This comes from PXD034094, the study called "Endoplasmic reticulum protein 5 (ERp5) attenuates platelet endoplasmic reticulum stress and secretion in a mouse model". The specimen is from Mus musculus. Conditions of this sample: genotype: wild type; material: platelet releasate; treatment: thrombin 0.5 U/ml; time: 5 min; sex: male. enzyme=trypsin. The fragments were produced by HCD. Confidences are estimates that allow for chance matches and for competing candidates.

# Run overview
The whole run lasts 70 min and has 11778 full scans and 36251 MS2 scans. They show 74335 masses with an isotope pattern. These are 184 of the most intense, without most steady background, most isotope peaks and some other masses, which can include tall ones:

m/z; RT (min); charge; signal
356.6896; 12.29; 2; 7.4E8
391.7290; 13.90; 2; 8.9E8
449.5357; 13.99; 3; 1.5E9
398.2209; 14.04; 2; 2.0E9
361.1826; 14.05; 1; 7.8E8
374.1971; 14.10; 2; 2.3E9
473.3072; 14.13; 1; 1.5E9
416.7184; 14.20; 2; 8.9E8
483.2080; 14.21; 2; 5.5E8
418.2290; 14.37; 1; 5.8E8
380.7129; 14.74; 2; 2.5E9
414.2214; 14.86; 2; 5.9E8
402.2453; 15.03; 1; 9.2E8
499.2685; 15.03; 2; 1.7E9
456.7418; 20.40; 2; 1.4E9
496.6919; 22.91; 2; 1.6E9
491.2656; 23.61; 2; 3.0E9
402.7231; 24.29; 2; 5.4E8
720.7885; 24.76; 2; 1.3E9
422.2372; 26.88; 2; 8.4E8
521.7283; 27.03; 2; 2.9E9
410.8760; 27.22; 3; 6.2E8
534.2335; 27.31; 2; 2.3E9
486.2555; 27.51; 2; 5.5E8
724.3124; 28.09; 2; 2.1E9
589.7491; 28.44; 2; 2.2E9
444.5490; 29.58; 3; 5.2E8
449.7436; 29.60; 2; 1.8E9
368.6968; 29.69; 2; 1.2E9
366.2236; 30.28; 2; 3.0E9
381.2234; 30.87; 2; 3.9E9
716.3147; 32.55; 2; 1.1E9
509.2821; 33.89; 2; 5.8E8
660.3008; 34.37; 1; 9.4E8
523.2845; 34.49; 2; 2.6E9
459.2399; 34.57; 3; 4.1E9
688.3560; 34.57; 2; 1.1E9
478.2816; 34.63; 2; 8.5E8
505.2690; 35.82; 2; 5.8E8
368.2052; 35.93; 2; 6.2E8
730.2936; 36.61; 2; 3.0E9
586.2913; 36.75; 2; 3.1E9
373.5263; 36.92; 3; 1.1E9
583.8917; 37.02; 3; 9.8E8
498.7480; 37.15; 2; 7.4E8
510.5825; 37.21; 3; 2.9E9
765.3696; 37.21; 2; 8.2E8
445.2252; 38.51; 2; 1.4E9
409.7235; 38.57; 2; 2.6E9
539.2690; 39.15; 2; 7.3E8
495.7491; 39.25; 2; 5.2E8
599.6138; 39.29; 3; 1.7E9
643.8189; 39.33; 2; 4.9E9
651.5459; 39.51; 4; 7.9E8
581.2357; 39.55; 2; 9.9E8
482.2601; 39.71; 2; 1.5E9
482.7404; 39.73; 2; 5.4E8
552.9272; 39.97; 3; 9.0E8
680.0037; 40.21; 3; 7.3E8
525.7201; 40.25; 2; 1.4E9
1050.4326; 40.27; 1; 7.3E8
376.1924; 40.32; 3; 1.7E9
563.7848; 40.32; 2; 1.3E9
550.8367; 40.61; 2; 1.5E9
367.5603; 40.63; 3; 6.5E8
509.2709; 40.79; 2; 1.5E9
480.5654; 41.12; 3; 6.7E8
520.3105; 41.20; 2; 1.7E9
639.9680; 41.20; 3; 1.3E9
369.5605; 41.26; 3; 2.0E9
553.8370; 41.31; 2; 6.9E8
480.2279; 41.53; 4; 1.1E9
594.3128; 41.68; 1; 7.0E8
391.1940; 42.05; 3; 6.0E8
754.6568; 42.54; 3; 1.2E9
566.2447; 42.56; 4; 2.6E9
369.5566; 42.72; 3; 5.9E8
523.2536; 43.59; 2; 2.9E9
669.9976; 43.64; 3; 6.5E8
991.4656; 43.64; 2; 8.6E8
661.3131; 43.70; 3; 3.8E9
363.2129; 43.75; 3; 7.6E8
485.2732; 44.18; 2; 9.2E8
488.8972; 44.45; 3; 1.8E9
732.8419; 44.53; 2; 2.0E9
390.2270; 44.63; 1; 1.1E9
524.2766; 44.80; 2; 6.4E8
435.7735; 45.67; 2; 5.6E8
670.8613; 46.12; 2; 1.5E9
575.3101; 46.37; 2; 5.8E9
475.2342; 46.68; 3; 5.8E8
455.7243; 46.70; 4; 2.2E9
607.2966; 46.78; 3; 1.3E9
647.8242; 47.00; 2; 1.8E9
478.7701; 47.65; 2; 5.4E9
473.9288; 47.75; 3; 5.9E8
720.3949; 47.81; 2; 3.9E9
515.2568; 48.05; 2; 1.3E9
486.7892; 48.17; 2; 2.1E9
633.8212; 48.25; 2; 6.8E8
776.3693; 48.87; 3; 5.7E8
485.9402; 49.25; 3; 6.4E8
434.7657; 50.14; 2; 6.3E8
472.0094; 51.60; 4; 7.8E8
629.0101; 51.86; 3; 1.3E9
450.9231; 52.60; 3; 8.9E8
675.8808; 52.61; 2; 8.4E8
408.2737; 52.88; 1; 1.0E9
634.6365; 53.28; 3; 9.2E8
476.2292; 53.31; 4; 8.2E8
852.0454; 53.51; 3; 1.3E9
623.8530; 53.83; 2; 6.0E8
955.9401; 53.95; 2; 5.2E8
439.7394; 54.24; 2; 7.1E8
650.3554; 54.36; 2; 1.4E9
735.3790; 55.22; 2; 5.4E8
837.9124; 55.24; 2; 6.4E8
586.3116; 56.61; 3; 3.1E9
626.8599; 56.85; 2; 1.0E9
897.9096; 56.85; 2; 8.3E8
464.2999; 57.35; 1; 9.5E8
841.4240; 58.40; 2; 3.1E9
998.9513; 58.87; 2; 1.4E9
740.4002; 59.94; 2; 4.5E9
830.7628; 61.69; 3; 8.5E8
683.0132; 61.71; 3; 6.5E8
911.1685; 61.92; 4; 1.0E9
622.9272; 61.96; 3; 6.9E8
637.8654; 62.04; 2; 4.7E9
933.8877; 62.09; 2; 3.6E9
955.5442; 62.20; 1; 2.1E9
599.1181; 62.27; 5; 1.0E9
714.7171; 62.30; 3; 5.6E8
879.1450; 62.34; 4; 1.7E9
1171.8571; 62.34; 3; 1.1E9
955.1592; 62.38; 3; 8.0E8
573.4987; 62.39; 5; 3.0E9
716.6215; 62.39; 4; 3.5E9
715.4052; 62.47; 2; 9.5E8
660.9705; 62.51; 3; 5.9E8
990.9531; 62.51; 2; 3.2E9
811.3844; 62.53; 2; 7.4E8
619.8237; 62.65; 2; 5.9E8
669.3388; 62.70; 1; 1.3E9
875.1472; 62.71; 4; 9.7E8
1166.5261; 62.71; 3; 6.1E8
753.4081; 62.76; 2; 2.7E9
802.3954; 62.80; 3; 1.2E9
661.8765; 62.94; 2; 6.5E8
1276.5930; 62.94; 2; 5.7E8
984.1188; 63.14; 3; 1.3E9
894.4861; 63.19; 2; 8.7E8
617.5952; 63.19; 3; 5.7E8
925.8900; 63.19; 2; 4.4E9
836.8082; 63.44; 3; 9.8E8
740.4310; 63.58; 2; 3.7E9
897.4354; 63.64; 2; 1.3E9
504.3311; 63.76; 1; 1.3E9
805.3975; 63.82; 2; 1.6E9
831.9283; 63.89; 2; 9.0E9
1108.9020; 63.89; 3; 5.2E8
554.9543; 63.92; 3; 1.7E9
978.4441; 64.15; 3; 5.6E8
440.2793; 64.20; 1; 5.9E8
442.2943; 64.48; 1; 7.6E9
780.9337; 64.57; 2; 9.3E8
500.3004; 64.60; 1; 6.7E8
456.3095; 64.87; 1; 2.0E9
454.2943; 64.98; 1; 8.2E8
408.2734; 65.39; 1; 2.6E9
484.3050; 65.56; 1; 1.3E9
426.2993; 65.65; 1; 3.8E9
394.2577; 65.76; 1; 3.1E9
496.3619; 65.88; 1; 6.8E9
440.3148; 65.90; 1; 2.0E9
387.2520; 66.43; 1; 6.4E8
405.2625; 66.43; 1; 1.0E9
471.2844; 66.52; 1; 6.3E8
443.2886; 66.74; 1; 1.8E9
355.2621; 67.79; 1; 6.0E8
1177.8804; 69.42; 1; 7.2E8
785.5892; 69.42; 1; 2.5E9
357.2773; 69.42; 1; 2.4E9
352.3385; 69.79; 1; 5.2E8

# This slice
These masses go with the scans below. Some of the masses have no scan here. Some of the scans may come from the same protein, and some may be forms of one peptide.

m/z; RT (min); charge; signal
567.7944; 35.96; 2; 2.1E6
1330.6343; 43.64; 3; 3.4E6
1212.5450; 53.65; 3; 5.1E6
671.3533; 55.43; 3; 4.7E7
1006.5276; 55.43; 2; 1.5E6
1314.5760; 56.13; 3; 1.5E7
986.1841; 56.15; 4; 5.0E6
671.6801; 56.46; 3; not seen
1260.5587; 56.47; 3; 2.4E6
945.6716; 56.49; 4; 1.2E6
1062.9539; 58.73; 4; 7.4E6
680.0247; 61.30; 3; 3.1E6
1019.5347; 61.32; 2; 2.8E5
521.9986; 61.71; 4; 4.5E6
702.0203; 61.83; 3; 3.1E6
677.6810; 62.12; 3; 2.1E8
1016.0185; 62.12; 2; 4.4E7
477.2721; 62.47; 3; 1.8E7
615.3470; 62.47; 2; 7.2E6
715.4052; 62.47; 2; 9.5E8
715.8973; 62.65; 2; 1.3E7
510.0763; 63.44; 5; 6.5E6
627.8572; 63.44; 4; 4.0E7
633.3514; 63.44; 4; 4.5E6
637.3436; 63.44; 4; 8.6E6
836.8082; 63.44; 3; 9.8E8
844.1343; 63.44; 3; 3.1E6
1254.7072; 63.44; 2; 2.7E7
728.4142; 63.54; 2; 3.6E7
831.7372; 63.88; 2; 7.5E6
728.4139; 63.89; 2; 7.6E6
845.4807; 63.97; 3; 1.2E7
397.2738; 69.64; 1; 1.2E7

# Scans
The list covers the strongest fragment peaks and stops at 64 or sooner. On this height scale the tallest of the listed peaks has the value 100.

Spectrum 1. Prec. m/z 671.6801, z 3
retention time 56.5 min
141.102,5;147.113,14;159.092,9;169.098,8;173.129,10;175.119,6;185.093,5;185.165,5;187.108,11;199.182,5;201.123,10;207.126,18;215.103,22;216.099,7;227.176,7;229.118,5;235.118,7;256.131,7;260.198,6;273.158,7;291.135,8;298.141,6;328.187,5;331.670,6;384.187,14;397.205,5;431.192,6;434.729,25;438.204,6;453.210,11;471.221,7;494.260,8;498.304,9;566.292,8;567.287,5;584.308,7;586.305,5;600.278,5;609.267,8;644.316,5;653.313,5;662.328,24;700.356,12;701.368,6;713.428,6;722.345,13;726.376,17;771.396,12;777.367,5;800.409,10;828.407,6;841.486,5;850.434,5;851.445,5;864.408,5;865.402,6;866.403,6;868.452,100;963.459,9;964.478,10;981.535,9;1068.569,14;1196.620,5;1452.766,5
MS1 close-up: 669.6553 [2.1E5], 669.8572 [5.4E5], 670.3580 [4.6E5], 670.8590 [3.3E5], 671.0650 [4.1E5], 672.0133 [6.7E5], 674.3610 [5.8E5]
Peptide: VN[+0.9840]LSFPSAQSLPASDTHLK (near certain, 98%)
Fragment ions:
141.10 → PA-CO internal
147.11 → y1
169.10 → PA internal
173.13 → LS-CO internal
185.09 → PS internal
187.11 → a2
201.12 → LS internal
215.10 → b2
216.10 → QS internal
229.12 → N[+0.9840]L internal
256.13 → PSA internal
260.20 → y2
328.19 → b3
384.19 → PSAQ internal
397.21 → b4-H2O
434.73 → y8++
471.22 → PSAQS internal
498.30 → y4
609.27 → PASDTH internal
700.36 → y6
726.38 → y14++
771.40 → y7
850.43 → y8-H2O
851.45 → y8-H2O iso1
868.45 → y8
981.54 → y9
1068.57 → y10
1196.62 → y11

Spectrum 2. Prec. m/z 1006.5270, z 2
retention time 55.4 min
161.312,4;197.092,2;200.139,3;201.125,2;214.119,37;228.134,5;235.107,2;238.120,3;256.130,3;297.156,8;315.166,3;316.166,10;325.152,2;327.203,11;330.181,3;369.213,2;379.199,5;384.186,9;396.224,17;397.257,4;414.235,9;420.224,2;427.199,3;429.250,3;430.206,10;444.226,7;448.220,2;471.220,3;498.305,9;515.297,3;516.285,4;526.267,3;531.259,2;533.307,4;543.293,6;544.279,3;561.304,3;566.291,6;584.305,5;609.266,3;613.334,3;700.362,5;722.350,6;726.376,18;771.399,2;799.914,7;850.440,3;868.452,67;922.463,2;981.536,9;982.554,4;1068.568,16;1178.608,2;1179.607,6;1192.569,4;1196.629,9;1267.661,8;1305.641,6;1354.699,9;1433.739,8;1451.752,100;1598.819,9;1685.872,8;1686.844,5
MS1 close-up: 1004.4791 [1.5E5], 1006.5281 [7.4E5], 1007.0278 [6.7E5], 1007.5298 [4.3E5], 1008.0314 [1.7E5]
Against scan 1, this peptide measures about 0.98 Da lighter. Shared peaks include that scan's y4, y6, y7, y8, y9, y10, y11 and y14++. Shifted by that mass: scan 1's b2 to 214.12, b3 to 327.20.
Peptide: VNLSFPSAQSLPASDTHLK (near certain, 99%)
Fragment ions:
197.09 → b2-NH3
200.14 → NL-CO internal
201.13 → LS internal
214.12 → b2
228.13 → NL internal
235.11 → SF internal
238.12 → PSA-H2O internal
256.13 → PSA internal
297.16 → NLS-H2O internal
315.17 → NLS internal
327.20 → b3
369.21 → SLPA internal
384.19 → PSAQ internal
396.22 → b4-H2O
397.26 → y3
414.24 → b4
471.22 → PSAQS internal
498.31 → y4
533.31 → a5
543.29 → b5-H2O
544.28 → b5-NH3
561.30 → b5
584.31 → PSAQSL internal
609.27 → PASDTH internal
613.33 → y5
700.36 → y6
726.38 → y14++
771.40 → y7
799.91 → y15++
850.44 → y8-H2O
868.45 → y8
981.54 → y9
1068.57 → y10
1178.61 → y11-H2O
1179.61 → y11-NH3
1196.63 → y11
1267.66 → y12
1354.70 → y13
1433.74 → y14-H2O
1451.75 → y14
1598.82 → y15

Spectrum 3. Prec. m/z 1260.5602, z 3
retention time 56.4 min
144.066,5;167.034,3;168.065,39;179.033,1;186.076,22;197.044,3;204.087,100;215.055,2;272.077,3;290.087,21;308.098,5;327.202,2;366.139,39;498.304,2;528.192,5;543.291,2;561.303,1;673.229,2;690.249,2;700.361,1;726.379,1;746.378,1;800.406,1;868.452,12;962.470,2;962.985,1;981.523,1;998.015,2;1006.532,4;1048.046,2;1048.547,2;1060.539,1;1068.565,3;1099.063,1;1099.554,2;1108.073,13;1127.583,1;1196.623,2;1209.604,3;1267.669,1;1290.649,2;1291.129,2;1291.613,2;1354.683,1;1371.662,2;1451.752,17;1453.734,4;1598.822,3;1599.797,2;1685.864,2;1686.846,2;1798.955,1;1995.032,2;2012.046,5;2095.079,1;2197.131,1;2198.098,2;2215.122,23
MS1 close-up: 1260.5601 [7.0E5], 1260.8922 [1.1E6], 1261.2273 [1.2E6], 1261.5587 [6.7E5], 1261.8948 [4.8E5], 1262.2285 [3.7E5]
Peptide: VN[+1767.6191]LSFPSAQSLPASDTHLK (very likely, 90%)
Fragment ions:
144.07 → oxonium HexNAc fragment
168.07 → oxonium HexNAc-2H2O
186.08 → oxonium HexNAc-H2O
204.09 → oxonium HexNAc
290.09 → oxonium NeuGc-H2O
308.10 → oxonium NeuGc
327.20 → b3
366.14 → oxonium HexHexNAc
498.30 → y4
528.19 → oxonium Hex2HexNAc
543.29 → b5-H2O
561.30 → b5
700.36 → y6
726.38 → y14++
868.45 → y8
981.52 → y9
1006.53 → Y0++
1068.57 → y10
1108.07 → Y1++
1127.58 → b11-NH3
1196.62 → y11
1209.60 → Y2++
1267.67 → y12
1290.65 → Y3++
1354.68 → y13
1371.66 → Y4++
1451.75 → y14
1598.82 → y15
1685.86 → y16
1798.96 → y17
2012.05 → Y0
2215.12 → Y1

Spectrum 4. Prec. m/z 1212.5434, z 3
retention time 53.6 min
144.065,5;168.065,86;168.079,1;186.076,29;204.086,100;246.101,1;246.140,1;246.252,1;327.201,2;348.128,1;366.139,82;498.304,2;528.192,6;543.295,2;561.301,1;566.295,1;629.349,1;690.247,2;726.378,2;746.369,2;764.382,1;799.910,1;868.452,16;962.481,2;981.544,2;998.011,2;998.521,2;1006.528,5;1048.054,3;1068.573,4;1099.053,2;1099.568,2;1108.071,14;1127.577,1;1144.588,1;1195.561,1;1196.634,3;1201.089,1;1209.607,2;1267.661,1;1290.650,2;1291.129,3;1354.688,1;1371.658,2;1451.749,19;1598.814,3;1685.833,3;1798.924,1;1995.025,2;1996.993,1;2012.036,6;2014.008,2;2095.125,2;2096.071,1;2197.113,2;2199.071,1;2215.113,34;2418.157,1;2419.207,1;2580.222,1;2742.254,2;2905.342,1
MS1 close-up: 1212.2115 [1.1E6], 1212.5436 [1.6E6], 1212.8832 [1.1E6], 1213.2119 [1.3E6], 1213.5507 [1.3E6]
Peptide: VN[+1622.5816]LSFPSAQSLPASDTHLK via the M+1 peak (very likely, 90%)
Fragment ions:
144.07 → oxonium HexNAc fragment
168.07 → oxonium HexNAc-2H2O
186.08 → oxonium HexNAc-H2O
204.09 → oxonium HexNAc
327.20 → b3
366.14 → oxonium HexHexNAc
498.30 → y4
528.19 → oxonium Hex2HexNAc
543.30 → b5-H2O
561.30 → b5
726.38 → y14++
799.91 → y15++
868.45 → y8
981.54 → y9
1006.53 → Y0++
1068.57 → y10
1108.07 → Y1++
1127.58 → b11-NH3
1144.59 → b11
1196.63 → y11
1209.61 → Y2++
1267.66 → y12
1290.65 → Y3++
1354.69 → y13
1371.66 → Y4++
1451.75 → y14
1598.81 → y15
1685.83 → y16
1798.92 → y17
2012.04 → Y0
2215.11 → Y1
2418.16 → Y2
2580.22 → Y3

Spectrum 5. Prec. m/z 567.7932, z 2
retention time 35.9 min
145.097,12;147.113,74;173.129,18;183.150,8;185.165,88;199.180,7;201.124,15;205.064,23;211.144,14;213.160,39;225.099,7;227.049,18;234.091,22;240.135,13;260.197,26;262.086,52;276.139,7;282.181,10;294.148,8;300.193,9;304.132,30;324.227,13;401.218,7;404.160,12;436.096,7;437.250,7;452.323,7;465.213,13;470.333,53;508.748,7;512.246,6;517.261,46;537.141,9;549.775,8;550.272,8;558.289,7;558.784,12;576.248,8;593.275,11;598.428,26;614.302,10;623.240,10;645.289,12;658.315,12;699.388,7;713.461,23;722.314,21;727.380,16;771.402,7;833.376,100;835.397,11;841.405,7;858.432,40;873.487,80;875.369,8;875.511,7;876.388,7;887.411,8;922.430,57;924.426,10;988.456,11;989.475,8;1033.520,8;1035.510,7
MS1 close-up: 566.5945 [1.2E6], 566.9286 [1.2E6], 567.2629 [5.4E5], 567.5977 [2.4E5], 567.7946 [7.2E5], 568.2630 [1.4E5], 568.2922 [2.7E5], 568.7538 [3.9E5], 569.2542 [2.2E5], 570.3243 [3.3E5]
Peptide: VLSLEQGNM[+15.9949]K (near certain, 99%)
Fragment ions:
147.11 → y1
185.17 → a2
213.16 → b2
276.14 → y2-H2O
282.18 → b3-H2O
294.15 → y2
300.19 → b3
465.21 → y4
558.78 → p-H2O++
576.25 → y5-NH3
593.28 → y5
658.32 → y6-CH4SO
722.31 → y6
771.40 → y7-CH4SO
835.40 → y7
858.43 → y8-CH4SO
922.43 → y8
1035.51 → y9

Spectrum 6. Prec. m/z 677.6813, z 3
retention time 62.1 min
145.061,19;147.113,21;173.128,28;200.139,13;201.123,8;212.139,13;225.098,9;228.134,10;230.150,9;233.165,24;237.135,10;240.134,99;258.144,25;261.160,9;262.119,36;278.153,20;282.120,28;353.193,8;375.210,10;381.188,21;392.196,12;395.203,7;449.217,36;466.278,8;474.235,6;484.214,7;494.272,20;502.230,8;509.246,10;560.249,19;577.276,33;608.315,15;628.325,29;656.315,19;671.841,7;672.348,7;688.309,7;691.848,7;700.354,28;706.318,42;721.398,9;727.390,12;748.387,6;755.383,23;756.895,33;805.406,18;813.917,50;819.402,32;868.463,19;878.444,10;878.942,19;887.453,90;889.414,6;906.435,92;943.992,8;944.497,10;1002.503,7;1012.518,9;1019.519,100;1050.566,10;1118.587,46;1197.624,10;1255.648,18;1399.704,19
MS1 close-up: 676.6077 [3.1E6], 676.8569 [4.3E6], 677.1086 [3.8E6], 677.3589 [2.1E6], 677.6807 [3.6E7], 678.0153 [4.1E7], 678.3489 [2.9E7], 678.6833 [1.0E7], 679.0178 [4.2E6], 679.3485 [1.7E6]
Peptide: GSIFNLGSHVLSLEQGNMK (near certain, 99%)
Fragment ions:
145.06 → b2
147.11 → y1
173.13 → SI-CO internal
200.14 → NL-CO internal
201.12 → SI internal
225.10 → SH internal
228.13 → NL internal
230.15 → a3
233.17 → IF-CO internal
237.14 → HV internal
240.13 → b3-H2O
258.14 → b3
261.16 → IF internal
262.12 → FN internal
278.15 → y2
282.12 → GSH internal
381.19 → GSHV internal
392.20 → y3
395.20 → LGSH internal
449.22 → y4
502.23 → b5-NH3
560.25 → y5-NH3
577.28 → y5
628.33 → y11++
671.84 → y12++
672.35 → y12++ iso1
688.31 → y6-H2O
700.35 → y13++
706.32 → y6
748.39 → y14-NH3++
756.90 → y14++
805.41 → y15-NH3++
813.92 → y15++
819.40 → y7
878.44 → y16-H2O++
878.94 → y16-NH3++
887.45 → y16++
889.41 → y8-NH3
906.44 → y8
943.99 → y17++
944.50 → y17++ iso1
1012.52 → b10
1019.52 → y9
1118.59 → y10
1255.65 → y11
1399.70 → y13

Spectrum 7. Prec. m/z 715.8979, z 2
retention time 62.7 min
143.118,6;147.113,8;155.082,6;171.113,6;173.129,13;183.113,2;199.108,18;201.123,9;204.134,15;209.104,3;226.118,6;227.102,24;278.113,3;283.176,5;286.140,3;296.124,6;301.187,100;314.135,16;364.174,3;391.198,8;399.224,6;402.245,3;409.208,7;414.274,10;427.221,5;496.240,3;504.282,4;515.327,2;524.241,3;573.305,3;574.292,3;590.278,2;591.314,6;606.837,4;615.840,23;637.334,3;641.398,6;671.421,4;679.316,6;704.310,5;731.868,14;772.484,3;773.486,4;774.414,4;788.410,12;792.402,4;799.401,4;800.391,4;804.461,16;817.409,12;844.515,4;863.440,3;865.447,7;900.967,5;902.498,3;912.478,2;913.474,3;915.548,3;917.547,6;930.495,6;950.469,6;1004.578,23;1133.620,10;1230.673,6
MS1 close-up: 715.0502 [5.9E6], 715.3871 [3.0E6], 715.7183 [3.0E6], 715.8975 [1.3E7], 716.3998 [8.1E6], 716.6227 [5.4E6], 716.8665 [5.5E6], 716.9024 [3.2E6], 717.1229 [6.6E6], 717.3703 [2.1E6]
Peptide: LSPQ[+0.9840]SIYNLLPGK (near certain, 99%)
Fragment ions:
147.11 → y1
155.08 → PG internal
173.13 → a2
183.11 → b2-H2O
199.11 → PQ[+0.9840]-CO internal
201.12 → b2
204.13 → y2
227.10 → PQ[+0.9840] internal
278.11 → YN internal
283.18 → y3-H2O
296.12 → SPQ[+0.9840]-H2O internal
301.19 → y3
314.14 → SPQ[+0.9840] internal
391.20 → IYN internal
399.22 → a4
409.21 → b4-H2O
414.27 → y4
427.22 → b4
496.24 → b5-H2O
504.28 → IYNL internal
590.28 → PQ[+0.9840]SIY internal
606.84 → y11-H2O++
615.84 → y11++
641.40 → y6
804.46 → y7
917.55 → y8
1004.58 → y9
1133.62 → y10
1230.67 → y11

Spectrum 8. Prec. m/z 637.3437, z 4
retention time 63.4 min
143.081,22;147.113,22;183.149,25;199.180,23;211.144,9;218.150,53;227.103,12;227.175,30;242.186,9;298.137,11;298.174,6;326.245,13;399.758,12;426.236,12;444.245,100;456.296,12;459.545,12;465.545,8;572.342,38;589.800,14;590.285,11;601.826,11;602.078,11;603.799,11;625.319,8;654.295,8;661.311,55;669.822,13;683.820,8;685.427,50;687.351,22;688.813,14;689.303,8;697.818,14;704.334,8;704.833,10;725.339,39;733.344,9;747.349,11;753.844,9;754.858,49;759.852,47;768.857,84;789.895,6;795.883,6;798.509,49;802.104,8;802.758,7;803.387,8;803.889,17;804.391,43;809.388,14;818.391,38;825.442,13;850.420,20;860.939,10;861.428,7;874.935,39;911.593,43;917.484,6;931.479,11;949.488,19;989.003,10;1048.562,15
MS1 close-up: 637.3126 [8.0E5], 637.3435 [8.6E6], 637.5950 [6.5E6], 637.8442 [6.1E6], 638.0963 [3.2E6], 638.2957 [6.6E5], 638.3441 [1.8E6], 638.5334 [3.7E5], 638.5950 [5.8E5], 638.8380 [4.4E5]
Peptide: AAPLSLC[+57.0215]ALTAVDQSVLLLKPEAK with a calcium ion in place of two protons (+37.947 Da); the site is not settled (toss-up, 40%) / other (toss-up, 60%)
Fragment ions:
143.08 → b2
147.11 → y1
218.15 → y2
298.17 → PLS internal
326.25 → VLL internal
399.76 → y7++
426.24 → y4-H2O
444.25 → y4
456.30 → y8++
572.34 → y5
601.83 → y22++++
602.08 → y22++++ iso1
685.43 → y6
798.51 → y7
802.10 → y22+++
825.44 → y15++
911.59 → y8
989.00 → y18-NH3++

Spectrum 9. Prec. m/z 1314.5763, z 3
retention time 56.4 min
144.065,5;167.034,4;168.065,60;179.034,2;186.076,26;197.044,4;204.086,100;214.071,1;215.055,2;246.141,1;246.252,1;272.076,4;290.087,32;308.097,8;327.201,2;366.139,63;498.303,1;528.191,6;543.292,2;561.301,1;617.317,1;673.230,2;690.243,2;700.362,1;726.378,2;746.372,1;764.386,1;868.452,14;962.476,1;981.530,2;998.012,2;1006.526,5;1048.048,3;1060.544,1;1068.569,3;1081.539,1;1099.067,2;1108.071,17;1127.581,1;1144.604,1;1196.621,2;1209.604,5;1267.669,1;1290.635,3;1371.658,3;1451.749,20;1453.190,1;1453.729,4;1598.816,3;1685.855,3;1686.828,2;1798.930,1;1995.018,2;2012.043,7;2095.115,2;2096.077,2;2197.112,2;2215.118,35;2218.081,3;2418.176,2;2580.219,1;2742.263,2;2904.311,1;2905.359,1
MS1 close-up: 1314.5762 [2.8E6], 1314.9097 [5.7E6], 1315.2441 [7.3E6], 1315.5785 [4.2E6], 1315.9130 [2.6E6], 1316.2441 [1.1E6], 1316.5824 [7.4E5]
Peptide: VN[+1929.6719]LSFPSAQSLPASDTHLK (very likely, 90%)
Fragment ions:
144.07 → oxonium HexNAc fragment
168.07 → oxonium HexNAc-2H2O
186.08 → oxonium HexNAc-H2O
204.09 → oxonium HexNAc
290.09 → oxonium NeuGc-H2O
308.10 → oxonium NeuGc
327.20 → b3
366.14 → oxonium HexHexNAc
498.30 → y4
528.19 → oxonium Hex2HexNAc
543.29 → b5-H2O
561.30 → b5
700.36 → y6
726.38 → y14++
868.45 → y8
981.53 → y9
1006.53 → Y0++
1068.57 → y10
1108.07 → Y1++
1127.58 → b11-NH3
1144.60 → b11
1196.62 → y11
1209.60 → Y2++
1267.67 → y12
1290.64 → Y3++
1371.66 → Y4++
1451.75 → y14
1598.82 → y15
1685.86 → y16
1798.93 → y17
2012.04 → Y0
2215.12 → Y1

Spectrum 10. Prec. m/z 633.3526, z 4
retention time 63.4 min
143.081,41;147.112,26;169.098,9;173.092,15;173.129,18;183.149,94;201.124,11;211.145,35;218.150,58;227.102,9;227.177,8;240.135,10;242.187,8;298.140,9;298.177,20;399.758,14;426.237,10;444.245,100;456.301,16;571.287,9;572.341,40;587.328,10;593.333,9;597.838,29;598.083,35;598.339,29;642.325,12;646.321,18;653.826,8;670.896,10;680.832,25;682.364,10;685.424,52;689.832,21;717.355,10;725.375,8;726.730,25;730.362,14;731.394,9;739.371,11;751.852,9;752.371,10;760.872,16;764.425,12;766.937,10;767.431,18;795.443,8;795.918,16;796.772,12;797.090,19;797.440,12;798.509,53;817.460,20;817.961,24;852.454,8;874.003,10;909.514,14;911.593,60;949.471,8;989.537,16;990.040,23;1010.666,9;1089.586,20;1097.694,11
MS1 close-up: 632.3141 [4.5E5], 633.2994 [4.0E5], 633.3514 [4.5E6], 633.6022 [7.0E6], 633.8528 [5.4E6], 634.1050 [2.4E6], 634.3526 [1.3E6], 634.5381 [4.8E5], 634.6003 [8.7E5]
Peptide: AAPLSLC[+57.0215]ALTAVDQSVLLLKPEAK and a sodium ion in place of a proton (+21.982 Da), position not fixed by the fragments (very likely, 90%)
Fragment ions:
143.08 → b2
147.11 → y1
169.10 → AP internal
173.09 → TA internal
183.15 → PL-CO internal
201.12 → y2-NH3
211.15 → PL internal
218.15 → y2
227.10 → PE internal
227.18 → LL internal
240.14 → b3
242.19 → LK internal
298.14 → PEA internal
298.18 → PLS internal
399.76 → y7++
426.24 → y4-H2O
444.25 → y4
456.30 → y8++
571.29 → PLSLC[+57.0215] internal
572.34 → y5
597.84 → y22++++
598.08 → y22++++ iso1
598.34 → y22++++ iso2
642.33 → PLSLC[+57.0215]A internal
685.42 → y6
726.73 → y20+++
764.43 → y21+++
766.94 → y14++
796.77 → y22+++
798.51 → y7
817.46 → y15++
817.96 → y15++ iso1
874.00 → y16++
909.51 → y17++
911.59 → y8
989.54 → y18++
990.04 → y18++ iso1
1010.67 → y9
1089.59 → y20++
1097.69 → y10

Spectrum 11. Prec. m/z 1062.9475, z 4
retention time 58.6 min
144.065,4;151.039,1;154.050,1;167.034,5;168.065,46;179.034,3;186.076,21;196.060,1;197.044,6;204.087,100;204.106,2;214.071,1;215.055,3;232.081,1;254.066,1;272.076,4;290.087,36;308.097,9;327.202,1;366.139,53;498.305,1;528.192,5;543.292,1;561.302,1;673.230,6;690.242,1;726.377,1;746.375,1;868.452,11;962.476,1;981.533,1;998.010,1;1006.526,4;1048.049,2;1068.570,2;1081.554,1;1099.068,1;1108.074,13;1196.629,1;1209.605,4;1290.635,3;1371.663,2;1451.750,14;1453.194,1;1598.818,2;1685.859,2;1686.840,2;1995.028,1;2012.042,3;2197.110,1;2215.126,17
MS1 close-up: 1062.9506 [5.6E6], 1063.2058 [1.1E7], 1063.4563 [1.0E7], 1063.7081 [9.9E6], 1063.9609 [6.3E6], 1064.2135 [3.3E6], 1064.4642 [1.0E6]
Peptide: VNLSFPSAQSLPASDTHLK, glycosylated (about 2237 Da of glycan, composition uncertain) (very likely, 90%)
Fragment ions:
144.07 → oxonium HexNAc fragment
168.07 → oxonium HexNAc-2H2O
186.08 → oxonium HexNAc-H2O
204.09 → oxonium HexNAc
290.09 → oxonium NeuGc-H2O
308.10 → oxonium NeuGc
327.20 → b3
366.14 → oxonium HexHexNAc
498.31 → y4
528.19 → oxonium Hex2HexNAc
543.29 → b5-H2O
561.30 → b5
726.38 → y14++
868.45 → y8
981.53 → y9
1006.53 → Y0++
1068.57 → y10
1108.07 → Y1++
1196.63 → y11
1209.61 → Y2++
1290.64 → Y3++
1371.66 → Y4++
1451.75 → y14
1598.82 → y15
1685.86 → y16
2012.04 → Y0
2215.13 → Y1

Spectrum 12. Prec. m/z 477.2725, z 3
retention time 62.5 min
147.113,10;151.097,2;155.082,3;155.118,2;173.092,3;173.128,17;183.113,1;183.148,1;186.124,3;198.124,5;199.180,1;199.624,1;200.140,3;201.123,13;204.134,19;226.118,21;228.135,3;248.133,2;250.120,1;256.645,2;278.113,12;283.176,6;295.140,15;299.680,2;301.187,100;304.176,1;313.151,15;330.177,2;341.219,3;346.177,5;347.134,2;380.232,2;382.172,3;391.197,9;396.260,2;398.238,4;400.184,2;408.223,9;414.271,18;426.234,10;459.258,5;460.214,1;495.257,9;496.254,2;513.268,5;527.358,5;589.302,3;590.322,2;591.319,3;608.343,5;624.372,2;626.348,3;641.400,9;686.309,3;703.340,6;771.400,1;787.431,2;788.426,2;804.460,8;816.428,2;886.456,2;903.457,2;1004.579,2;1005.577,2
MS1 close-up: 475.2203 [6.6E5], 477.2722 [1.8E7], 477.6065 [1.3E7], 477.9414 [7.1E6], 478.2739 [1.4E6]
Compared with scan 7, this peptide measures about 0.99 Da lighter. The peaks in common include scan 7's b2, y1, y2, y3, y4, y6, y7 and y9. Shifted by that mass: scan 7's b4 to 426.23.
Peptide: LSPQSIYNLLPGK (near certain, 99%)
Fragment ions:
147.11 → y1
151.10 → y3++
155.08 → PG internal
173.13 → a2
183.11 → b2-H2O
186.12 → y2-H2O
198.12 → PQ-CO internal
200.14 → NL-CO internal
201.12 → b2
204.13 → y2
226.12 → PQ internal
228.14 → NL internal
250.12 → YN-CO internal
278.11 → YN internal
283.18 → y3-H2O
295.14 → SPQ-H2O internal
301.19 → y3
313.15 → SPQ internal
341.22 → NLL internal
391.20 → IYN internal
396.26 → y4-H2O
398.24 → a4
400.18 → SPQS internal
408.22 → b4-H2O
414.27 → y4
426.23 → b4
495.26 → b5-H2O
513.27 → b5
527.36 → y5
589.30 → PQSIY internal
608.34 → b6-H2O
624.37 → y6-NH3
626.35 → b6
641.40 → y6
703.34 → PQSIYN internal
771.40 → b7-H2O
787.43 → y7-NH3
804.46 → y7
903.46 → b8
1004.58 → y9
1005.58 → y9 iso1

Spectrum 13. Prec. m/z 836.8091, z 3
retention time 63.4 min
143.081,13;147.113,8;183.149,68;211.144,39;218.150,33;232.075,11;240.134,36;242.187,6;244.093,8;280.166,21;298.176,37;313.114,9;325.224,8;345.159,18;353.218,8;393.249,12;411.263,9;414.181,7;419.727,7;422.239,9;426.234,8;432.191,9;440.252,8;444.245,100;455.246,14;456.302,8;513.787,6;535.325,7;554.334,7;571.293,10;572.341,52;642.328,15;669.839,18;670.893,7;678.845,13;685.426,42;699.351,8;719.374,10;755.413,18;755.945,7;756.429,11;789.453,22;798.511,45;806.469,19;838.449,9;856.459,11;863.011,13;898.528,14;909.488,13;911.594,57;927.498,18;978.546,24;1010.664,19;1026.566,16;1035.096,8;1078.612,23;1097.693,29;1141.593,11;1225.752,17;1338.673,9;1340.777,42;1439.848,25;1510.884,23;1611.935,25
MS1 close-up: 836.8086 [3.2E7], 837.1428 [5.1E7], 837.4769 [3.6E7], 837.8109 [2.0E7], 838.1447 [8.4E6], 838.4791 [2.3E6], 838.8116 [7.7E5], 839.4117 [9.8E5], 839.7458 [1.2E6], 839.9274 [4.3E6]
Relative to scan 10, this peptide measures about 21.98 Da lighter. Shared peaks include scan 10's y4, y5, y6, y7, y8, y8++, y9 and y10. Moved by the same mass, divided by the ion's charge: that scan's y14++ to 755.95, y15++ to 806.47, y16++ to 863.01, y17++ to 898.53, y18++ to 978.55.
Peptide: AAPLSLC[+57.0215]ALTAVDQSVLLLKPEAK (near certain, 99%)
Fragment ions:
143.08 → b2
147.11 → y1
183.15 → PL-CO internal
211.14 → PL internal
218.15 → y2
232.08 → C[+57.0215]A internal
240.13 → b3
242.19 → LK internal
244.09 → DQ internal
280.17 → PLS-H2O internal
298.18 → PLS internal
325.22 → a4
345.16 → LC[+57.0215]A internal
353.22 → b4
411.26 → PLSL internal
422.24 → b5-H2O
426.23 → y4-H2O
432.19 → SLC[+57.0215]A internal
440.25 → b5
444.25 → y4
456.30 → y8++
535.33 → b6-H2O
554.33 → y5-H2O
571.29 → PLSLC[+57.0215] internal
572.34 → y5
642.33 → PLSLC[+57.0215]A internal
670.89 → y12++
685.43 → y6
755.95 → y14++
789.45 → y22+++
798.51 → y7
806.47 → y15++
863.01 → y16++
898.53 → y17++
911.59 → y8
978.55 → y18++
1010.66 → y9
1026.57 → y19-NH3++
1035.10 → y19++
1078.61 → y20++
1097.69 → y10
1225.75 → y11
1340.78 → y12
1439.85 → y13
1510.88 → y14
1611.94 → y15

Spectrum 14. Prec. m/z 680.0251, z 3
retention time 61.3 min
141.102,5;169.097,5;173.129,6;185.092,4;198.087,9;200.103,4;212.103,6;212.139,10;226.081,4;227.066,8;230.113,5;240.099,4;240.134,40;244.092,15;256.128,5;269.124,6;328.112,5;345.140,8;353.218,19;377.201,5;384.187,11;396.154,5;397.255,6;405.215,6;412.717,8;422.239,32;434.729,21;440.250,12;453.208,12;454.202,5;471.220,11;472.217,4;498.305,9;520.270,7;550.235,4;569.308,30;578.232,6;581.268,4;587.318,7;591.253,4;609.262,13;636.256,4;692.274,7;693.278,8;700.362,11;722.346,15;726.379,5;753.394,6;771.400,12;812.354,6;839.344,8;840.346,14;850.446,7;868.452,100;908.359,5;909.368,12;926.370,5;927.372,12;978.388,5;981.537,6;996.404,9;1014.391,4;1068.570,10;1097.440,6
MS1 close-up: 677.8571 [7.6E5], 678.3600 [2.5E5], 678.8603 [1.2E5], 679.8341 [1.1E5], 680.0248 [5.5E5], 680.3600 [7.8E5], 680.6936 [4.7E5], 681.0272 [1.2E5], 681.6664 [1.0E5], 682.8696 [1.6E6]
Relative to scan 2, this peptide measures about 26.01 Da heavier. The peaks in common include scan 2's y3, y4, y6, y8, y9, y10 and y14++. Moved by the same mass: that scan's b2 to 240.13, b3 to 353.22, b4 to 440.25, b5 to 587.32.
Peptide: [+26.0157]-VNLSFPSAQSLPASDTHLK (very likely, 90%)
Fragment ions:
141.10 → PA-CO internal
169.10 → PA internal
185.09 → PS internal
200.10 → AQ internal
212.14 → a2
240.13 → b2
256.13 → PSA internal
353.22 → b3
377.20 → y7-H2O++
384.19 → PSAQ internal
397.26 → y3
422.24 → b4-H2O
434.73 → y8++
440.25 → b4
471.22 → PSAQS internal
498.31 → y4
569.31 → b5-H2O
587.32 → b5
609.26 → PASDTH internal
700.36 → y6
726.38 → y14++
753.39 → b7-H2O
771.40 → b7
850.45 → y8-H2O
868.45 → y8
981.54 → y9
1068.57 → y10

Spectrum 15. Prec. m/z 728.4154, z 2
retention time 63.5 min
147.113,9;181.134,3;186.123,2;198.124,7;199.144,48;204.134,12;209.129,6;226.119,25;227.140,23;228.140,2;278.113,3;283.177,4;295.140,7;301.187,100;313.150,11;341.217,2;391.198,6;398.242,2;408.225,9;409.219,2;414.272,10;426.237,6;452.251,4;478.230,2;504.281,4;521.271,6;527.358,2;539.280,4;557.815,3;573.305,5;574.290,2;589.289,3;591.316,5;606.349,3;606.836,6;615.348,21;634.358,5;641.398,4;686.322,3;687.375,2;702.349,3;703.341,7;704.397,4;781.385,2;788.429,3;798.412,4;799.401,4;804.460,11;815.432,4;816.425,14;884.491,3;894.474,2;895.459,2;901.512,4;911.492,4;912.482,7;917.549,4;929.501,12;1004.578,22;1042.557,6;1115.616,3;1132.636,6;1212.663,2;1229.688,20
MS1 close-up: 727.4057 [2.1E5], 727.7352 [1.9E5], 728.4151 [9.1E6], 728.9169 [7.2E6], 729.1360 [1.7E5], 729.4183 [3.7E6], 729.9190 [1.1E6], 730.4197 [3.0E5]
Compared with scan 12, the neutral mass is about 26.02 Da heavier. Recurring here: scan 12's y1, y2, y3, y4, y5, y6, y7 and y9. Shifted by that mass: that scan's b2 to 227.14, b4 to 452.25, b5 to 539.28.
Peptide: [+26.0157]-LSPQSIYNLLPGK (very likely, 85%) / other (long shot, 15%)
Fragment ions:
147.11 → y1
186.12 → y2-H2O
198.12 → PQ-CO internal
199.14 → a2
204.13 → y2
209.13 → b2-H2O
226.12 → PQ internal
227.14 → b2
228.14 → b2 iso1
278.11 → YN internal
283.18 → y3-H2O
295.14 → SPQ-H2O internal
301.19 → y3
313.15 → SPQ internal
341.22 → NLL internal
391.20 → IYN internal
414.27 → y4
426.24 → PQSI internal
452.25 → b4
478.23 → SIYN internal
504.28 → IYNL internal
521.27 → b5-H2O
527.36 → y5
539.28 → b5
557.82 → y10-H2O++
606.35 → y11-H2O++
606.84 → y11-NH3++
615.35 → y11++
634.36 → b6-H2O
641.40 → y6
703.34 → PQSIYN internal
804.46 → y7
815.43 → b7
917.55 → y8
1004.58 → y9
1042.56 → b9
1115.62 → y10-NH3
1132.64 → y10
1212.66 → y11-NH3
1229.69 → y11

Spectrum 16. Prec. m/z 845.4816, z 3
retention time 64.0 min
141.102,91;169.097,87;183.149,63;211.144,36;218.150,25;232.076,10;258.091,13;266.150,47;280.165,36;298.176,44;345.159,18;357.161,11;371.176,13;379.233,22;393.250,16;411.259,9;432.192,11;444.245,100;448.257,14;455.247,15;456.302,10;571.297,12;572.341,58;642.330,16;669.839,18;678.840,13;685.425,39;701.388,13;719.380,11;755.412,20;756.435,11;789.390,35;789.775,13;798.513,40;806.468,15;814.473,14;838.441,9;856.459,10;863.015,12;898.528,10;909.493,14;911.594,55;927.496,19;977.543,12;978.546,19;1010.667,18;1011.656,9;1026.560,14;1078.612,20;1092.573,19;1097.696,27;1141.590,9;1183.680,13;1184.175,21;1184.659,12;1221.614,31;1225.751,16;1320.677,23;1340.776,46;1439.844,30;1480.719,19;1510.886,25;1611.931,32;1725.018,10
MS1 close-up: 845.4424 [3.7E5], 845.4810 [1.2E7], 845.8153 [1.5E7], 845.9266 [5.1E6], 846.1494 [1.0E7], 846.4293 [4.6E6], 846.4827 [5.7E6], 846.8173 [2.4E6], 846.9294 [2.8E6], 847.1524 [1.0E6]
Against scan 13, the neutral mass is about 26.02 Da heavier. Recurring here: scan 13's y13, y14, y15, y15++, y16++, y17++, y18++ and y20++. Moved by the same mass: that scan's b2 to 169.10, b3 to 266.15, b4 to 379.23.
Peptide: [+26.0157]-AAPLSLC[+57.0215]ALTAVDQSVLLLKPEAK (very likely, 85%) / other (long shot, 15%)
Fragment ions:
141.10 → a2
169.10 → b2
183.15 → PL-CO internal
211.14 → PL internal
218.15 → y2
232.08 → C[+57.0215]A internal
266.15 → b3
280.17 → PLS-H2O internal
298.18 → PLS internal
345.16 → LC[+57.0215]A internal
379.23 → b4
411.26 → PLSL internal
432.19 → SLC[+57.0215]A internal
444.25 → y4
448.26 → b5-H2O
456.30 → y8++
572.34 → y5
642.33 → PLSLC[+57.0215]A internal
685.43 → y6
798.51 → y7
806.47 → y15++
863.02 → y16++
898.53 → y17++
911.59 → y8
978.55 → y18++
1010.67 → y9
1078.61 → y20++
1097.70 → y10
1183.68 → y22++
1184.18 → y22++ iso1
1225.75 → y11
1340.78 → y12
1439.84 → y13
1510.89 → y14
1611.93 → y15
1725.02 → y16

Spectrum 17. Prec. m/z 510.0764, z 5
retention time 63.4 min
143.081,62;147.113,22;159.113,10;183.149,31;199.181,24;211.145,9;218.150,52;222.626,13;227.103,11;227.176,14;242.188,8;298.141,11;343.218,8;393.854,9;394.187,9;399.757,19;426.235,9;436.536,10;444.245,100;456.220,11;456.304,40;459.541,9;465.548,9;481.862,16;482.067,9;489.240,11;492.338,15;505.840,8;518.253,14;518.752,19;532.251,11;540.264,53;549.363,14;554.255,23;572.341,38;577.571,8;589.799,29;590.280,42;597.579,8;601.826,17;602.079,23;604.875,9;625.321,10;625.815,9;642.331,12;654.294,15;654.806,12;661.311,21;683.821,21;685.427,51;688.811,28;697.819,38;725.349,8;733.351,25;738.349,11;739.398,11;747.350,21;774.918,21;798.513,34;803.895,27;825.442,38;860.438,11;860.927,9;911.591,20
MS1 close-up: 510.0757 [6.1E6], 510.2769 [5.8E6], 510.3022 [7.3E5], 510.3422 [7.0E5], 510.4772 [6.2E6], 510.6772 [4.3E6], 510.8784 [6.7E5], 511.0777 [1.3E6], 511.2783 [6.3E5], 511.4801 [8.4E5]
Compared with scan 13, the neutral mass is about 37.94 Da heavier. Shared peaks include that scan's y1, y2, y4, y5, y6, y7, y8 and y8++. Shifted by that mass, divided by the ion's charge: that scan's y14++ to 774.92, y15++ to 825.44.
Peptide: AAPLSLC[+57.0215]ALTAVDQSVLLLKPEAK + a calcium ion in place of two protons (+37.947 Da) (site open) (very likely, 90%)
Fragment ions:
143.08 → b2
147.11 → y1
183.15 → PL-CO internal
199.18 → LL-CO internal
211.15 → PL internal
218.15 → y2
222.63 → y4++
227.10 → PE internal
227.18 → LL internal
242.19 → LK internal
298.14 → PEA internal
343.22 → y6++
399.76 → y7++
426.24 → y4-H2O
444.25 → y4
456.30 → y8++
505.84 → y9++
572.34 → y5
642.33 → PLSLC[+57.0215]A internal
685.43 → y6
739.40 → y13++
774.92 → y14++
798.51 → y7
825.44 → y15++
911.59 → y8

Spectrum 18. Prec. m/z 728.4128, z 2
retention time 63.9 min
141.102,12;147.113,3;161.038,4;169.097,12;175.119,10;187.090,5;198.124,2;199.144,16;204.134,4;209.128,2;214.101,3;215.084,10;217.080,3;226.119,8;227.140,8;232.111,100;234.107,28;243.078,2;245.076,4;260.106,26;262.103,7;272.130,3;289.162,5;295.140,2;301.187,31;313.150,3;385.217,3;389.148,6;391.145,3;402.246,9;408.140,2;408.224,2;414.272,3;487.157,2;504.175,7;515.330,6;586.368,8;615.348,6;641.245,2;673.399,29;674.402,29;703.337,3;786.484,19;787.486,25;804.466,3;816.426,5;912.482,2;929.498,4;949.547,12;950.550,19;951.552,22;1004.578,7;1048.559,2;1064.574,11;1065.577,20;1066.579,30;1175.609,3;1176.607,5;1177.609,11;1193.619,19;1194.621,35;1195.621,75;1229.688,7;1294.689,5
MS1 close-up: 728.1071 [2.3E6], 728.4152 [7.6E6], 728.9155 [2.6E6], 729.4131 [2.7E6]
Peptide: [+26.0157]-LSPQSIYNLLPGK (toss-up, 40%) / other (toss-up, 60%)
Fragment ions:
147.11 → y1
199.14 → a2
204.13 → y2
209.13 → b2-H2O
227.14 → b2
301.19 → y3
414.27 → y4
615.35 → y11++
804.47 → y7
1004.58 → y9
1229.69 → y11

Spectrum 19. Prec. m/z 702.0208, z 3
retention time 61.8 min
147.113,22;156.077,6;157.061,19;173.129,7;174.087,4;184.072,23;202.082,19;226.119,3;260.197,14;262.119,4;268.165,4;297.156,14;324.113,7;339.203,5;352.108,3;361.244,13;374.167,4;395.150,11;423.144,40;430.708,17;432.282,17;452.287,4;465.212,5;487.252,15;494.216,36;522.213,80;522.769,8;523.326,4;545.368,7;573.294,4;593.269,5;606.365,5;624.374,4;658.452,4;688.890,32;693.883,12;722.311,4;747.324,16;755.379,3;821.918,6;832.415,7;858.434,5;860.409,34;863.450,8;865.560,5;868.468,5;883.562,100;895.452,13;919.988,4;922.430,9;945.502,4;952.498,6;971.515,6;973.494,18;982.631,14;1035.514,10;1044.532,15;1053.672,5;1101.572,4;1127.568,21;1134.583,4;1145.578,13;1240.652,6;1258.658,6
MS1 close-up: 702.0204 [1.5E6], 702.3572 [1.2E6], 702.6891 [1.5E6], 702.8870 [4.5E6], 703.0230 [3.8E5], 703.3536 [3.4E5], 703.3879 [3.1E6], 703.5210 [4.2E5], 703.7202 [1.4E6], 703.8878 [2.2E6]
Against scan 5, this peptide measures about 969.47 Da heavier. Shared peaks include scan 5's y1, y4, y5, y6, y8 and y9.
Peptide: [+57.0215]-GSIFNLGSHVLSLEQGNM[+15.9949]K (likely, 75%) / other (long shot, 25%)
Fragment ions:
147.11 → y1
174.09 → a2
184.07 → b2-H2O
202.08 → b2
297.16 → b3-H2O
465.21 → y4
593.27 → y5
722.31 → y6
821.92 → y15++
858.43 → y8-CH4SO
863.45 → y16-CH4SO++
895.45 → y16++
922.43 → y8
971.52 → y9-CH4SO
1035.51 → y9
1134.58 → y10

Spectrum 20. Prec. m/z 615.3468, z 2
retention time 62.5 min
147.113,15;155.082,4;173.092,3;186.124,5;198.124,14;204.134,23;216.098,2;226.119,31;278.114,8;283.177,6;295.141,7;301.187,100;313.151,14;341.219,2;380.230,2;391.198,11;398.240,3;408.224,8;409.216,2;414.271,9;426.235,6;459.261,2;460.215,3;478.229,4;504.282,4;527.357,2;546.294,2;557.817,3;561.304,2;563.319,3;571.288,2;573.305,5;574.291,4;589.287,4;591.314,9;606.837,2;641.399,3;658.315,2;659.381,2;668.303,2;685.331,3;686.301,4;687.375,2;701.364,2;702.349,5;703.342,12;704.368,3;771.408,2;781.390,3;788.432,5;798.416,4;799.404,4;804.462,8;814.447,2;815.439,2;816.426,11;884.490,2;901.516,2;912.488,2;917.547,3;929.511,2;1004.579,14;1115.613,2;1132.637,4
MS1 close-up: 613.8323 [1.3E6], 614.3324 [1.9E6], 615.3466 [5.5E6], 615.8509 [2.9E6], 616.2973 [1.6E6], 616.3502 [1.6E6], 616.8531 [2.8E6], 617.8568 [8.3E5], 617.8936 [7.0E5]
Against scan 12, the neutral mass is about 200.12 Da lighter. The two peak together, so the shorter may have broken off the longer in the ion source. The peaks in common include that scan's y1, y2, y3, y4, y5, y6, y7 and y9. Shifted by that mass: that scan's b4 to 226.12 (b2 here), b5 to 313.15 (b3 here), b6 to 426.24 (b4 here), b8 to 703.34 (b6 here).
Peptide: PQSIYNLLPGK (near certain, 99%)
Fragment ions:
147.11 → y1
155.08 → PG internal
186.12 → y2-H2O
198.12 → a2
204.13 → y2
216.10 → QS internal
226.12 → b2
278.11 → YN internal
283.18 → y3-H2O
295.14 → b3-H2O
301.19 → y3
313.15 → b3
341.22 → NLL internal
391.20 → IYN internal
398.24 → a4
408.22 → b4-H2O
414.27 → y4
426.24 → b4
478.23 → SIYN internal
504.28 → IYNL internal
527.36 → y5
557.82 → y10-H2O++
571.29 → b5-H2O
606.84 → p-NH3++
641.40 → y6
685.33 → b6-H2O
703.34 → b6
788.43 → a7
798.42 → b7-H2O
799.40 → b7-NH3
804.46 → y7
816.43 → b7
901.52 → a8
912.49 → b8-NH3
917.55 → y8
929.51 → b8
1004.58 → y9
1115.61 → y10-NH3
1132.64 → y10

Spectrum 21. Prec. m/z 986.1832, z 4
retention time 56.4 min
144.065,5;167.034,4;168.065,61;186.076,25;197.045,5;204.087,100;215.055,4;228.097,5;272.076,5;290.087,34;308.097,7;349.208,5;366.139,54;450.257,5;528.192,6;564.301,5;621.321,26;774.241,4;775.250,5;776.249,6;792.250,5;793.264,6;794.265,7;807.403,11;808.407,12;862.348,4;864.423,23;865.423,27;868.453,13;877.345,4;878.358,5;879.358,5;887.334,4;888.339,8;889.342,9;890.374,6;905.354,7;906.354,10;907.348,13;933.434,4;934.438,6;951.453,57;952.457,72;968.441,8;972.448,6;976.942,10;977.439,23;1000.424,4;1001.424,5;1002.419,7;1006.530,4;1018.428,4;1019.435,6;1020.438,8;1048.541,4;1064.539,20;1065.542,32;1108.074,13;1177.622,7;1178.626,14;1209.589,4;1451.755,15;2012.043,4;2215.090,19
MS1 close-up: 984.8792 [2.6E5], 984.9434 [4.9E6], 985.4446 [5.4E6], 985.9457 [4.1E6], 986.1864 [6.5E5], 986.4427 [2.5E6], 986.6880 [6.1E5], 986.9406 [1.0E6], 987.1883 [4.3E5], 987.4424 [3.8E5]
Peptide: no confident match

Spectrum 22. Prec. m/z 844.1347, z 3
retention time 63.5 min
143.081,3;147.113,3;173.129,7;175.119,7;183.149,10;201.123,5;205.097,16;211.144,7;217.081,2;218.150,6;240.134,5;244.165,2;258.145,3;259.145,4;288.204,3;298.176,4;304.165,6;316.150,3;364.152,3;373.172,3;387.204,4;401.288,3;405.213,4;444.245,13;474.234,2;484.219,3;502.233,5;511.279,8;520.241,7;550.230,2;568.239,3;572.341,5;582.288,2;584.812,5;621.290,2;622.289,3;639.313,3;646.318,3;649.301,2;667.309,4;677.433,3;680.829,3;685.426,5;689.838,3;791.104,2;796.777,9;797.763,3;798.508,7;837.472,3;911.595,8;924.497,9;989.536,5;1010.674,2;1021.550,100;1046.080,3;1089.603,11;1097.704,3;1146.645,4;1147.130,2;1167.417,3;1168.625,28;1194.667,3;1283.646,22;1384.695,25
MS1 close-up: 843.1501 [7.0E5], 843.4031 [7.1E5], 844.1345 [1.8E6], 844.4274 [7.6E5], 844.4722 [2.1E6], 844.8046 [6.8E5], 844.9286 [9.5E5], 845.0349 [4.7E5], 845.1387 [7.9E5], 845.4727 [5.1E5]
The same neutral mass as scan 10, in a different charge state and at about the same time. Shared peaks include scan 10's y6, y7, y8, y9, y10, y18++, y20++ and y22+++.
Peptide: AAPLSLC[+57.0215]ALTAVDQSVLLLKPEAK and a sodium ion in place of a proton (+21.982 Da), position not fixed by the fragments (very likely, 90%)
Fragment ions:
143.08 → b2
147.11 → y1
201.12 → y2-NH3
218.15 → y2
240.13 → b3
298.18 → PLS internal
444.25 → y4
572.34 → y5
685.43 → y6
796.78 → y22+++
798.51 → y7
911.60 → y8
989.54 → y18++
1010.67 → y9
1046.08 → y19++
1089.60 → y20++
1097.70 → y10
1194.67 → y22++

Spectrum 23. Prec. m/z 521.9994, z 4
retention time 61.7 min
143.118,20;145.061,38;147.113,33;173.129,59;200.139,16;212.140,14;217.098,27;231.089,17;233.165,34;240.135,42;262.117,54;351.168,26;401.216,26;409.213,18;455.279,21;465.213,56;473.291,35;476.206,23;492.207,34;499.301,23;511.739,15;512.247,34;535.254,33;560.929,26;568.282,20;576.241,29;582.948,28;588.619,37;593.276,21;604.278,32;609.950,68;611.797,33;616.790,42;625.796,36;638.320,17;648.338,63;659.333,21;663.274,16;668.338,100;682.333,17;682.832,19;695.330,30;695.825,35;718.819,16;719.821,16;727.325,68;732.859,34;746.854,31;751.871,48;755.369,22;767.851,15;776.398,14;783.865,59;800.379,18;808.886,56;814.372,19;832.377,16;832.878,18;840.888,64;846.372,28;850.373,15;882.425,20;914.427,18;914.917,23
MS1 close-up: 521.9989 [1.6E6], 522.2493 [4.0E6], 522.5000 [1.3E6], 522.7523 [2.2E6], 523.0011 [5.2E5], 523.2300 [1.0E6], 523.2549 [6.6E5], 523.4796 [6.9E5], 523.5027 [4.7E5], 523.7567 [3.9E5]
Peptide: no confident match

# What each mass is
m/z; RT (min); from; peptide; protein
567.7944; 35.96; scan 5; VLSLEQGNM[+15.9949]K; Pzp
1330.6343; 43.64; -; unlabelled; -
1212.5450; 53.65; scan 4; VN[+1622.5816]LSFPSAQSLPASDTHLK via the M+1 peak; Pzp
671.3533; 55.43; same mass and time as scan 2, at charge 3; VNLSFPSAQSLPASDTHLK; Pzp
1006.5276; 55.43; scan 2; VNLSFPSAQSLPASDTHLK; Pzp
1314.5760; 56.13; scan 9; VN[+1929.6719]LSFPSAQSLPASDTHLK; Pzp
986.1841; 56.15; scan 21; unlabelled; -
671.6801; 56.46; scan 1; VN[+0.9840]LSFPSAQSLPASDTHLK; Pzp
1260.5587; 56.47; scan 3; VN[+1767.6191]LSFPSAQSLPASDTHLK; Pzp
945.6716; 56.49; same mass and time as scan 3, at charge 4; VN[+1767.6191]LSFPSAQSLPASDTHLK; Pzp
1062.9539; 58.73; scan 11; VNLSFPSAQSLPASDTHLK with an N-glycan of about 2237 Da, composition not settled; Pzp
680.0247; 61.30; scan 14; [+26.0157]-VNLSFPSAQSLPASDTHLK; Pzp
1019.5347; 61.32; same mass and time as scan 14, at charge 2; [+26.0157]-VNLSFPSAQSLPASDTHLK; Pzp
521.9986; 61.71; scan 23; unlabelled; -
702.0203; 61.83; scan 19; [+57.0215]-GSIFNLGSHVLSLEQGNM[+15.9949]K (uncertain); Pzp, if the peptide is right
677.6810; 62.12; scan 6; GSIFNLGSHVLSLEQGNMK; Pzp
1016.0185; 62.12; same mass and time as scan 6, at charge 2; GSIFNLGSHVLSLEQGNMK; Pzp
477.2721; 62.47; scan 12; LSPQSIYNLLPGK; Pzp
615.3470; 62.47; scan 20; PQSIYNLLPGK; Pzp
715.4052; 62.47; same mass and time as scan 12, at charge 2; LSPQSIYNLLPGK; Pzp
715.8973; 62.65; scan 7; LSPQ[+0.9840]SIYNLLPGK; Pzp
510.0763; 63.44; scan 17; AAPLSLC[+57.0215]ALTAVDQSVLLLKPEAK plus a calcium ion in place of two protons (+37.947 Da), site not determined; Pzp
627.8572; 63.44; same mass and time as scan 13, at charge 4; AAPLSLC[+57.0215]ALTAVDQSVLLLKPEAK; Pzp
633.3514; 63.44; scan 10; AAPLSLC[+57.0215]ALTAVDQSVLLLKPEAK with a sodium ion in place of a proton (+21.982 Da); the site is not settled; Pzp
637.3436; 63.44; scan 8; AAPLSLC[+57.0215]ALTAVDQSVLLLKPEAK with a calcium ion in place of two protons (+37.947 Da) (unlocalised) (only a guess); Pzp, if the peptide is right
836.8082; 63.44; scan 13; AAPLSLC[+57.0215]ALTAVDQSVLLLKPEAK; Pzp
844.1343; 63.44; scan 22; AAPLSLC[+57.0215]ALTAVDQSVLLLKPEAK and a sodium ion in place of a proton (+21.982 Da), position not fixed by the fragments; Pzp
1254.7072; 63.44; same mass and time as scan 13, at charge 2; AAPLSLC[+57.0215]ALTAVDQSVLLLKPEAK; Pzp
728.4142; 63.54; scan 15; [+26.0157]-LSPQSIYNLLPGK; Pzp
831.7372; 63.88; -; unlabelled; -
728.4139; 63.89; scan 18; [+26.0157]-LSPQSIYNLLPGK (only a guess); Pzp, if the peptide is right
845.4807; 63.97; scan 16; [+26.0157]-AAPLSLC[+57.0215]ALTAVDQSVLLLKPEAK; Pzp
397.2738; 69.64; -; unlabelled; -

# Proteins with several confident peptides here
- Scans 1, 2, 3, 4, 5, 6, 7, 9, 10, 11, 12, 13, 14, 15, 16, 17, 20 and 22: 6 peptides of Pregnancy zone protein (Pzp, Q61838). These scans cover residues 502-520, 567-585 and 588-624 of its 1495 residues. Scans 8, 18 and 19 may belong here too.